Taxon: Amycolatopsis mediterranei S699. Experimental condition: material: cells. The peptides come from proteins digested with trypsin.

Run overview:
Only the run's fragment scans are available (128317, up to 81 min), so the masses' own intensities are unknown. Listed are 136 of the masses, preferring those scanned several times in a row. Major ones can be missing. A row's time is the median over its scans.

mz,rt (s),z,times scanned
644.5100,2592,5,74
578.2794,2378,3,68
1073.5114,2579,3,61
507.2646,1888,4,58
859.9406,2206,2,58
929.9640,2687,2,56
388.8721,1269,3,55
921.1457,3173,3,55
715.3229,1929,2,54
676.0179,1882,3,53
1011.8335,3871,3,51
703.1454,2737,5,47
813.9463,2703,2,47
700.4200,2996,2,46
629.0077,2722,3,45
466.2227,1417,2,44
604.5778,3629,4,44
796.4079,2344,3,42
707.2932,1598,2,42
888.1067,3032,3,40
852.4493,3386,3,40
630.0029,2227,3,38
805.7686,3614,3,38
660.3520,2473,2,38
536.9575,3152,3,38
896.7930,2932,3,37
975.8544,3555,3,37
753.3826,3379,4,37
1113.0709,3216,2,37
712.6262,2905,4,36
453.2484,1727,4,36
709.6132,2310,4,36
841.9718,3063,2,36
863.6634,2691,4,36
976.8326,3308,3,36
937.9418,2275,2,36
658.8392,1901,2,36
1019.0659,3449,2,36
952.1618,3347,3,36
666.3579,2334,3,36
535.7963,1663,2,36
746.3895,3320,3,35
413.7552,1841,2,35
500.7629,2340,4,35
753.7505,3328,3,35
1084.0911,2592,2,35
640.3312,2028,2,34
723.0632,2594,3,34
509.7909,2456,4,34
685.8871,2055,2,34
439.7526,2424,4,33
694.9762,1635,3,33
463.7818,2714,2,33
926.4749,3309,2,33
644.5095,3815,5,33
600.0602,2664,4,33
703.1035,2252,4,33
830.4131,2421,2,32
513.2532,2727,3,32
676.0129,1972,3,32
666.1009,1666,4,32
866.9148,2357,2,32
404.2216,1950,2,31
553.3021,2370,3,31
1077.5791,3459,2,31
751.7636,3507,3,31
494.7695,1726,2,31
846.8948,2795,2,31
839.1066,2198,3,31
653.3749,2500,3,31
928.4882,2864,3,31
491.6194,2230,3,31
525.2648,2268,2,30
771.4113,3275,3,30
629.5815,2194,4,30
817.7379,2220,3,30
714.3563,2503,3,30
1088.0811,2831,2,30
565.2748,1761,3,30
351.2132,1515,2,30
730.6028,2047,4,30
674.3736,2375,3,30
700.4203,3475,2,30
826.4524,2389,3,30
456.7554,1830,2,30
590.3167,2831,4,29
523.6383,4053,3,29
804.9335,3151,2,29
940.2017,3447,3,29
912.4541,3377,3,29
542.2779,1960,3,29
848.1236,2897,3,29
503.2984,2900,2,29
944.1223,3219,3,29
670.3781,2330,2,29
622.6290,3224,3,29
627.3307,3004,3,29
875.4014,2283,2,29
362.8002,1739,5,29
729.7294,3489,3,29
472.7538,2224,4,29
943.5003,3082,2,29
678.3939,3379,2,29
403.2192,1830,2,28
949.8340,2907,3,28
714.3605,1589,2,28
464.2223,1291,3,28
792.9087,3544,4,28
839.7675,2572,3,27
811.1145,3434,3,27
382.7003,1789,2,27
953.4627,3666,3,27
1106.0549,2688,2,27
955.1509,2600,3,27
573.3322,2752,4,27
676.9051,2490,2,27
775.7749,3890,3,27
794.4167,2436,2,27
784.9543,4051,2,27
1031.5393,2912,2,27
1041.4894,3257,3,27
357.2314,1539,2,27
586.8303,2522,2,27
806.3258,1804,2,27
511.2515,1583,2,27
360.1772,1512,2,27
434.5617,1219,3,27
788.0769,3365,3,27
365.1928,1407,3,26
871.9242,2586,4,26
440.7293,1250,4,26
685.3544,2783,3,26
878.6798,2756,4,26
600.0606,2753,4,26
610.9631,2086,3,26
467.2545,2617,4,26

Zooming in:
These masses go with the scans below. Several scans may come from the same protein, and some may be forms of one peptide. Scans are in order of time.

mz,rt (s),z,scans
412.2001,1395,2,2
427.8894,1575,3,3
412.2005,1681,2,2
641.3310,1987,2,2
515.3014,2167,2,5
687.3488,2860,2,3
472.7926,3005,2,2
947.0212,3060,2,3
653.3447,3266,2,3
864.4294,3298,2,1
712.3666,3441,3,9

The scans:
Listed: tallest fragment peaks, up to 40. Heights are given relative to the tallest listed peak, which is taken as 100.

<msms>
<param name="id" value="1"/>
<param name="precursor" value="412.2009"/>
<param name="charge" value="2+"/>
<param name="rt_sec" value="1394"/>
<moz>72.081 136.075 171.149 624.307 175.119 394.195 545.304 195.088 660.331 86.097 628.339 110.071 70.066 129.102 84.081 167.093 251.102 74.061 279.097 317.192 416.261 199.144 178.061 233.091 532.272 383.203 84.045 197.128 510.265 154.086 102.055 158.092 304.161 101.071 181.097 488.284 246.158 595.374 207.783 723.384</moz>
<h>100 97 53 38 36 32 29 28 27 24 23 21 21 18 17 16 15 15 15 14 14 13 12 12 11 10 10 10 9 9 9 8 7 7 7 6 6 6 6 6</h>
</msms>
Match: YDEVAAR
Posterior probability: 99%
Close rivals: nothing close
Source protein: DinB family protein (RAM_06150, A0A9R0NSA8)
What each peak is:
  175.12 y1
  246.16 y2
  317.19 y3
  416.26 y4
  545.30 y5
  660.33 y6
  279.10 b2
  158.09 y1-NH3
  251.10 a2
  72.08 imm V
  84.05 imm E-H2O
  102.06 imm E
  136.08 imm Y

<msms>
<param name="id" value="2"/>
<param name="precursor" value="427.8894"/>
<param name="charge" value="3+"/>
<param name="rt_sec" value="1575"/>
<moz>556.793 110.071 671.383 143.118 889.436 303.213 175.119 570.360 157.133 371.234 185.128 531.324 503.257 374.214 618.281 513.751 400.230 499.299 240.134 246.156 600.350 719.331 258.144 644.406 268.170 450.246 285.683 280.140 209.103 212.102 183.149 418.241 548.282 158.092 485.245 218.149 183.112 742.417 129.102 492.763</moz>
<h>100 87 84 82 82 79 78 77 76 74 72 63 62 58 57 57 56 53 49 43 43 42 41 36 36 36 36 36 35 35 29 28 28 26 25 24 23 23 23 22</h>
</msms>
Match: LAAHGLTDEQAR
Posterior probability: 99%
Close rivals: nothing close
Source protein: DinB family protein (RAM_06150, A0A9R0NSA8)
What each peak is:
  175.12 y1
  246.16 y2
  374.21 y3
  503.26 y4
  618.28 y5
  719.33 y6
  889.44 y8
  513.75 y9++
  185.13 b2
  450.25 b5
  158.09 y1-NH3
  485.25 y4-H2O
  157.13 a2
  280.14 int. AAH
  110.07 imm H
Likely co-fragmented peptide: LAATVAPGR (2+, m/z 428.26): y4 400.23, y5 499.30, y7 671.38, y8 742.42

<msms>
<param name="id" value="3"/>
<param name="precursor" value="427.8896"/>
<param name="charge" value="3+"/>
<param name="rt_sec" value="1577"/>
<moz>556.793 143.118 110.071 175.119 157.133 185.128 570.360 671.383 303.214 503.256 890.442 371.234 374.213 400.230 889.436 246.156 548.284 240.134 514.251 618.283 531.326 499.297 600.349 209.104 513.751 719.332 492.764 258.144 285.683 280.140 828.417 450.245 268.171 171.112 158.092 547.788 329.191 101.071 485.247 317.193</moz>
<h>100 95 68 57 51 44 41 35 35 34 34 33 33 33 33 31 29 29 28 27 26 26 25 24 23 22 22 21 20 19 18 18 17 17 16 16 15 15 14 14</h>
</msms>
The same precursor as scan 2 and at about the same time. Shared peaks include that scan's y1, y2, y3, y4, y5, y6, y8 and y9++.
Match: LAAHGLTDEQAR
Posterior probability: 99%
Close rivals: nothing close
Source protein: DinB family protein (RAM_06150, A0A9R0NSA8)
What each peak is:
  175.12 y1
  246.16 y2
  374.21 y3
  503.26 y4
  618.28 y5
  719.33 y6
  889.44 y8
  513.75 y9++
  185.13 b2
  450.25 b5
  158.09 y1-NH3
  485.25 y4-H2O
  890.44 b9-H2O
  157.13 a2
  143.12 int. GL-CO
  171.11 int. GL
  209.10 int. AH
  280.14 int. AAH
  101.07 imm Q
  110.07 imm H
  514.25 y9++ M+1
Likely co-fragmented peptide: LAATVAPGR (2+, m/z 428.26): y3 329.19, y4 400.23, y5 499.30, y6 600.35, y7 671.38

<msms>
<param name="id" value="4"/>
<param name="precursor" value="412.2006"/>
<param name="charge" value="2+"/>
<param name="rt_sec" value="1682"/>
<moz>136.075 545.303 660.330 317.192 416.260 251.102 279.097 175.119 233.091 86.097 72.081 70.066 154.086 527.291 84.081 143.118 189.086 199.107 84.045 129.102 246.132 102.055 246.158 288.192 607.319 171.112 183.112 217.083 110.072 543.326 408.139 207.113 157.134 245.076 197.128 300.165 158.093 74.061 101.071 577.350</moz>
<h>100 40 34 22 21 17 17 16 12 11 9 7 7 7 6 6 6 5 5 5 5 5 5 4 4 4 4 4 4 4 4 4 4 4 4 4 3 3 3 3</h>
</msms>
Same precursor as scan 1, but 5 min later. The peaks in common include that scan's b2, y1, y2, y3, y4, y5 and y6.
Match: YDEVAAR
Posterior probability: 99%
Close rivals: nothing close
Source protein: DinB family protein (RAM_06150, A0A9R0NSA8)
What each peak is:
  175.12 y1
  246.16 y2
  317.19 y3
  416.26 y4
  545.30 y5
  660.33 y6
  279.10 b2
  408.14 b3
  158.09 y1-NH3
  300.17 y3-NH3
  527.29 y5-H2O
  251.10 a2
  143.12 int. VA-CO
  171.11 int. VA
  217.08 int. DE-CO
  245.08 int. DE
  72.08 imm V
  84.05 imm E-H2O
  102.06 imm E
  136.08 imm Y

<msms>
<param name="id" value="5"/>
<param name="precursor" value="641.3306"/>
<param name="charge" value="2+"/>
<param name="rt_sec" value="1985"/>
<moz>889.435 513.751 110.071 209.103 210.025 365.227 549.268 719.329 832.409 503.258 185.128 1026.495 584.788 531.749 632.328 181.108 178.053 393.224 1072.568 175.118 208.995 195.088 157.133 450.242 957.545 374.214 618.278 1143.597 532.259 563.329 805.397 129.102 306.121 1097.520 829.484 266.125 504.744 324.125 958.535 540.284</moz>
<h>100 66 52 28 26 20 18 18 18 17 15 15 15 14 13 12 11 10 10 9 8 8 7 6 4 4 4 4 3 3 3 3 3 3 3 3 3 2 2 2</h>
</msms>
Same neutral mass as scan 2, at another charge, but 7 min later. Shared peaks include scan 2's b5, y1, y3, y4, y5, y6, y8 and y9++.
Match: LAAHGLTDEQAR
Posterior probability: 99%
Close rivals: nothing close
Source protein: DinB family protein (RAM_06150, A0A9R0NSA8)
What each peak is:
  175.12 y1
  374.21 y3
  503.26 y4
  618.28 y5
  719.33 y6
  832.41 y7
  889.44 y8
  1026.50 y9
  513.75 y9++
  1097.52 y10
  549.27 y10++
  584.79 y11++
  185.13 b2
  393.22 b4
  450.24 b5
  563.33 b6
  504.74 y9-H2O++
  157.13 a2
  365.23 a4
  632.33 precursor-H2O++
  181.11 int. AH-CO
  195.09 int. HG
  209.10 int. AH
  266.13 int. AHG
  110.07 imm H

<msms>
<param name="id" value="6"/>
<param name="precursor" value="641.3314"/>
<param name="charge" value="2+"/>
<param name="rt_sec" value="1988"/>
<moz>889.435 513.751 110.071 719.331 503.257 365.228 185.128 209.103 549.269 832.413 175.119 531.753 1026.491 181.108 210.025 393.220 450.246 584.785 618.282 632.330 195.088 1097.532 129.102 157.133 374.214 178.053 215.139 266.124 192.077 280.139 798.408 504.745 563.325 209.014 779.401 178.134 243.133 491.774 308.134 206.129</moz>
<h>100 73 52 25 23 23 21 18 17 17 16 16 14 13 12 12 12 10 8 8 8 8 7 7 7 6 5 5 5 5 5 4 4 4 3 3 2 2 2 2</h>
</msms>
The same neutral mass as scan 3, in a different charge state, but 7 min later. Shared peaks include that scan's b5, y1, y3, y4, y5, y6, y8 and y9++.
Match: LAAHGLTDEQAR
Posterior probability: 99%
Close rivals: nothing close
Source protein: DinB family protein (RAM_06150, A0A9R0NSA8)
What each peak is:
  175.12 y1
  374.21 y3
  503.26 y4
  618.28 y5
  719.33 y6
  832.41 y7
  889.44 y8
  1026.49 y9
  513.75 y9++
  1097.53 y10
  549.27 y10++
  584.79 y11++
  185.13 b2
  393.22 b4
  450.25 b5
  563.33 b6
  779.40 b8
  504.75 y9-H2O++
  157.13 a2
  365.23 a4
  632.33 precursor-H2O++
  181.11 int. AH-CO
  195.09 int. HG
  209.10 int. AH
  215.14 int. LT
  266.12 int. AHG
  280.14 int. AAH
  110.07 imm H

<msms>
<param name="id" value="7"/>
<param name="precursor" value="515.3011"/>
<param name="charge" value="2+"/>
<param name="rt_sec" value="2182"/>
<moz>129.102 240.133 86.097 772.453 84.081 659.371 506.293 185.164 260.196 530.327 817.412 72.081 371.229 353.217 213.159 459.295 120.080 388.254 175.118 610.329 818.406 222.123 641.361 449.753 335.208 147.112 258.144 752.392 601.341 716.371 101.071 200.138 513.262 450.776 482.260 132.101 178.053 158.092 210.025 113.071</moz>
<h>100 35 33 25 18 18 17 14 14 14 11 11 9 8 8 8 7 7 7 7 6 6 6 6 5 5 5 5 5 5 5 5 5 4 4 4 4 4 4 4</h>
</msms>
Match: (cam)-TVLEAAVAAK
Posterior probability: 55%
Close rivals: (cam)-TLVEAAVAAK (prob. 20%)
What each peak is, assuming the first:
  147.11 y1
  388.25 y4
  459.30 y5
  530.33 y6
  659.37 y7
  772.45 y8
  258.14 b2
  371.23 b3
  129.10 y1-H2O
  200.14 y2-H2O
  641.36 y7-H2O
  240.13 b2-H2O
  353.22 b3-H2O
  482.26 b4-H2O
  506.29 precursor-H2O++
  185.16 int. VL-CO
  213.16 int. VL
  72.08 imm V
  84.08 imm K-NH3
  86.10 imm L/I

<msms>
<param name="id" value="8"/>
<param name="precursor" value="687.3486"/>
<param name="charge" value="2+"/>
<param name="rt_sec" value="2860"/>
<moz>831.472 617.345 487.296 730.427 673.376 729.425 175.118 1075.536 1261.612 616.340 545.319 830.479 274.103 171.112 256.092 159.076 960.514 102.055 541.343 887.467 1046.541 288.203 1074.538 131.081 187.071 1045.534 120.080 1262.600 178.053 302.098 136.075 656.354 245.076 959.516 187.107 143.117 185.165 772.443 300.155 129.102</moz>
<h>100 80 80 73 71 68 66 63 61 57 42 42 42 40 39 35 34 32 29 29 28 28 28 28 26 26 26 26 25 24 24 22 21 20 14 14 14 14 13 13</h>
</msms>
Match: LGEDETLEGALAR
Posterior probability: 99%
Close rivals: nothing close
Source protein: DinB family protein (RAM_06150, A0A9R0NSA8)
What each peak is:
  175.12 y1
  487.30 y5
  616.34 y6
  729.43 y7
  830.48 y8
  959.52 y9
  1074.54 y10
  171.11 b2
  300.16 b3
  143.12 a2
  302.10 int. GED
  102.06 imm E

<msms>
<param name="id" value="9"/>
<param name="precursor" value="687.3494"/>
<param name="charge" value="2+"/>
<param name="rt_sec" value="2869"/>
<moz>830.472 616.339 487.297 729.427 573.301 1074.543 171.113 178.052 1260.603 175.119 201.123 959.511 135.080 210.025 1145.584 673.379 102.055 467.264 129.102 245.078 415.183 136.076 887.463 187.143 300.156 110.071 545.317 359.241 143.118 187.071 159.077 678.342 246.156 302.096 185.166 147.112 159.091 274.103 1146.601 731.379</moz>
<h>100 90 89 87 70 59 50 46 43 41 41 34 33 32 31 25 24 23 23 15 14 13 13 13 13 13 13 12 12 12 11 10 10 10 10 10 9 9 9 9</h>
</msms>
The same precursor as scan 8 and at about the same time. The peaks in common include that scan's b3, y1, y5, y6, y7, y8, y9 and y10.
Match: LGEDETLEGALAR
Posterior probability: 99%
Close rivals: nothing close
Source protein: DinB family protein (RAM_06150, A0A9R0NSA8)
What each peak is:
  175.12 y1
  246.16 y2
  359.24 y3
  487.30 y5
  616.34 y6
  729.43 y7
  830.47 y8
  959.51 y9
  1074.54 y10
  1260.60 y12
  171.11 b2
  300.16 b3
  415.18 b4
  143.12 a2
  678.34 precursor-H2O++
  159.08 int. GE-CO
  187.07 int. GE
  245.08 int. ED
  302.10 int. GED
  102.06 imm E

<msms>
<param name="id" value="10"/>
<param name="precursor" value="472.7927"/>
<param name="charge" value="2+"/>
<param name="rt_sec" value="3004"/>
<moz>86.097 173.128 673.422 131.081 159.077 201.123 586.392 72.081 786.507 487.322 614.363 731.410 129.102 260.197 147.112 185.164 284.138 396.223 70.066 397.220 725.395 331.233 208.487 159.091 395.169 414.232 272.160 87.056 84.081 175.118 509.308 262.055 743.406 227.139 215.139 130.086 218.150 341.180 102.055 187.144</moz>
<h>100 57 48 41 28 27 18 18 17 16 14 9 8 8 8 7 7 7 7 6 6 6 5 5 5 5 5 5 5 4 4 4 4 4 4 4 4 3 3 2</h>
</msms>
Match: SALSVGGLIK
Posterior probability: 99%
Close rivals: nothing close
Source protein: DinB family protein (RAM_06150, A0A9R0NSA8)
What each peak is:
  147.11 y1
  260.20 y2
  487.32 y5
  586.39 y6
  673.42 y7
  786.51 y8
  159.08 b2
  272.16 b3
  129.10 y1-H2O
  130.09 y1-NH3
  341.18 b4-H2O
  131.08 a2
  173.13 int. LS-CO
  201.12 int. LS
  72.08 imm V
  84.08 imm K-NH3
  86.10 imm L/I

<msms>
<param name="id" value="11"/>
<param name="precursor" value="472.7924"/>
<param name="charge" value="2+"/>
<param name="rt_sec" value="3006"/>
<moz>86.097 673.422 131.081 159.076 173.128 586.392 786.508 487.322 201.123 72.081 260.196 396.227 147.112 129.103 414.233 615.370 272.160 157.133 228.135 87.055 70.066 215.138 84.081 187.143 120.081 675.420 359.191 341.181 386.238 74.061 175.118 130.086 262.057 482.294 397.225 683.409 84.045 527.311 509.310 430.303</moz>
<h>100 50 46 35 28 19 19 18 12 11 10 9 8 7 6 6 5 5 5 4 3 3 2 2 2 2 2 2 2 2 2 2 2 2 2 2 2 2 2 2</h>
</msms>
Same precursor as scan 10 and at about the same time. Recurring here: that scan's b2, b3, y1, y2, y5, y6, y7 and y8.
Match: SALSVGGLIK
Posterior probability: 99%
Close rivals: nothing close
Source protein: DinB family protein (RAM_06150, A0A9R0NSA8)
What each peak is:
  147.11 y1
  260.20 y2
  430.30 y4
  487.32 y5
  586.39 y6
  673.42 y7
  786.51 y8
  159.08 b2
  272.16 b3
  359.19 b4
  129.10 y1-H2O
  130.09 y1-NH3
  341.18 b4-H2O
  131.08 a2
  173.13 int. LS-CO
  201.12 int. LS
  228.14 int. GGL
  72.08 imm V
  84.08 imm K-NH3
  86.10 imm L/I

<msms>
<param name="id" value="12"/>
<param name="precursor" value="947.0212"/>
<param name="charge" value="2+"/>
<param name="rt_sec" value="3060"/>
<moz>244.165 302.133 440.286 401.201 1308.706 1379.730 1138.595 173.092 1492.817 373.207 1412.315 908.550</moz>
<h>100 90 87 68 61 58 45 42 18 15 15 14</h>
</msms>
Match: TAEVIAGIDDLGQAVPVPK
Posterior probability: 99%
Close rivals: nothing close
Source protein: DinB family protein (RAM_06150, A0A9R0NSA8)
What each peak is:
  244.17 y2
  440.29 y4
  908.55 y9
  1138.60 y11
  1308.71 y13
  1379.73 y14
  1492.82 y15
  173.09 b2
  302.13 b3
  401.20 b4
  373.21 a4

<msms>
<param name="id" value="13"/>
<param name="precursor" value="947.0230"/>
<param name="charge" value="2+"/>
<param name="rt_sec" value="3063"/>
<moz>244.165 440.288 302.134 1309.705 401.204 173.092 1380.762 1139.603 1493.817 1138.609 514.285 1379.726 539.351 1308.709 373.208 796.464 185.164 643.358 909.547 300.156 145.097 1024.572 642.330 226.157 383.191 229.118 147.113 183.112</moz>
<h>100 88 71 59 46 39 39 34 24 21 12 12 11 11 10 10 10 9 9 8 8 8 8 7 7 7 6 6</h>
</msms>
The same precursor as scan 12 and at about the same time. The peaks in common include that scan's b2, b3, b4, y2, y4, y11, y13 and y14.
Match: TAEVIAGIDDLGQAVPVPK
Posterior probability: 99%
Close rivals: nothing close
Source protein: DinB family protein (RAM_06150, A0A9R0NSA8)
What each peak is:
  147.11 y1
  244.17 y2
  440.29 y4
  539.35 y5
  1138.61 y11
  1308.71 y13
  1379.73 y14
  796.46 y16++
  173.09 b2
  302.13 b3
  401.20 b4
  514.29 b5
  383.19 b4-H2O
  145.10 a2
  373.21 a4
  229.12 int. EV
  300.16 int. AEV

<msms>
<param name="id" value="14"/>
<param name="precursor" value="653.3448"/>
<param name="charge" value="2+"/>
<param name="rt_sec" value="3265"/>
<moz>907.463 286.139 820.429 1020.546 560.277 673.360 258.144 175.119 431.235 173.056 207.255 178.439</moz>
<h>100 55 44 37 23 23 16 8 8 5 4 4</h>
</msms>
Match: DGLLSFLEQQR
Posterior probability: 99%
Close rivals: nothing close
Source protein: DinB family protein (RAM_06150, A0A9R0NSA8)
What each peak is:
  175.12 y1
  431.24 y3
  560.28 y4
  673.36 y5
  820.43 y6
  907.46 y7
  1020.55 y8
  173.06 b2
  286.14 b3
  258.14 a3

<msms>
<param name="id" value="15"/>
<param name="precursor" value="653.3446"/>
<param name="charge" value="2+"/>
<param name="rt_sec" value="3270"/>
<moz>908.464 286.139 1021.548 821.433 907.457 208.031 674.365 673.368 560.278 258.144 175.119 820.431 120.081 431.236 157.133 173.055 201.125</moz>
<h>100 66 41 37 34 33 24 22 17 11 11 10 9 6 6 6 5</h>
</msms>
Same precursor as scan 14 and at about the same time. Shared peaks include scan 14's b2, b3, y1, y3, y4, y5, y6 and y7.
Match: DGLLSFLEQQR
Posterior probability: 99%
Close rivals: nothing close
Source protein: DinB family protein (RAM_06150, A0A9R0NSA8)
What each peak is:
  175.12 y1
  431.24 y3
  560.28 y4
  673.37 y5
  820.43 y6
  907.46 y7
  173.06 b2
  286.14 b3
  258.14 a3
  201.13 int. LS
  120.08 imm F

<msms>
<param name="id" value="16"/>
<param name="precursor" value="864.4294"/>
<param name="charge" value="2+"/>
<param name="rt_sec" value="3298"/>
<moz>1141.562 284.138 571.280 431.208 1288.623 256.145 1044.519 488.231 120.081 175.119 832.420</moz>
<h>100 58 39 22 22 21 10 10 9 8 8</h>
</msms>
Match: GVPWFPPDVDAWSVR
Posterior probability: 90%
Close rivals: nothing close
Source protein: DinB family protein (RAM_06150, A0A9R0NSA8)
What each peak is:
  175.12 y1
  832.42 y7
  1044.52 y9
  1141.56 y10
  571.28 y10++
  1288.62 y11
  256.15 int. PW-CO
  284.14 int. PW
  431.21 int. PWF
  120.08 imm F

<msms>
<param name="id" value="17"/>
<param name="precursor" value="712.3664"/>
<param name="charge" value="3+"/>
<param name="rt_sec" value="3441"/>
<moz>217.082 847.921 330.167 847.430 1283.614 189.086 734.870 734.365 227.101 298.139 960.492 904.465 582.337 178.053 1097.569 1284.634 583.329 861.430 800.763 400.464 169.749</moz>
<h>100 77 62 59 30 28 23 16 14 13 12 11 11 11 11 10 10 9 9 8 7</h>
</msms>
Match: none found

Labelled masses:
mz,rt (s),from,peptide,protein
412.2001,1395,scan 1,YDEVAAR,DinB family protein (A0A9R0NSA8)
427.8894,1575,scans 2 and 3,LAAHGLTDEQAR,DinB family protein (A0A9R0NSA8)
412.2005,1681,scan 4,YDEVAAR,DinB family protein (A0A9R0NSA8)
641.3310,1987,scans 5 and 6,LAAHGLTDEQAR,DinB family protein (A0A9R0NSA8)
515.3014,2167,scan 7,(cam)-TVLEAAVAAK (uncertain),-
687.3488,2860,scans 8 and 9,LGEDETLEGALAR,DinB family protein (A0A9R0NSA8)
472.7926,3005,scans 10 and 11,SALSVGGLIK,DinB family protein (A0A9R0NSA8)
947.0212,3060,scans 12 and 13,TAEVIAGIDDLGQAVPVPK,DinB family protein (A0A9R0NSA8)
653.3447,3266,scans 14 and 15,DGLLSFLEQQR,DinB family protein (A0A9R0NSA8)
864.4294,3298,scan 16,GVPWFPPDVDAWSVR,DinB family protein (A0A9R0NSA8)
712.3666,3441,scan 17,unknown,-

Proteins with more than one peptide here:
- Scans 1, 2, 3, 4, 5, 6, 8, 9, 10, 11, 12, 13, 14, 15 and 16: 7 peptides of DinB family protein (RAM_06150, A0A9R0NSA8). These scans cover residues 13-23, 28-39, 45-54 and 88-141 of its 196 residues.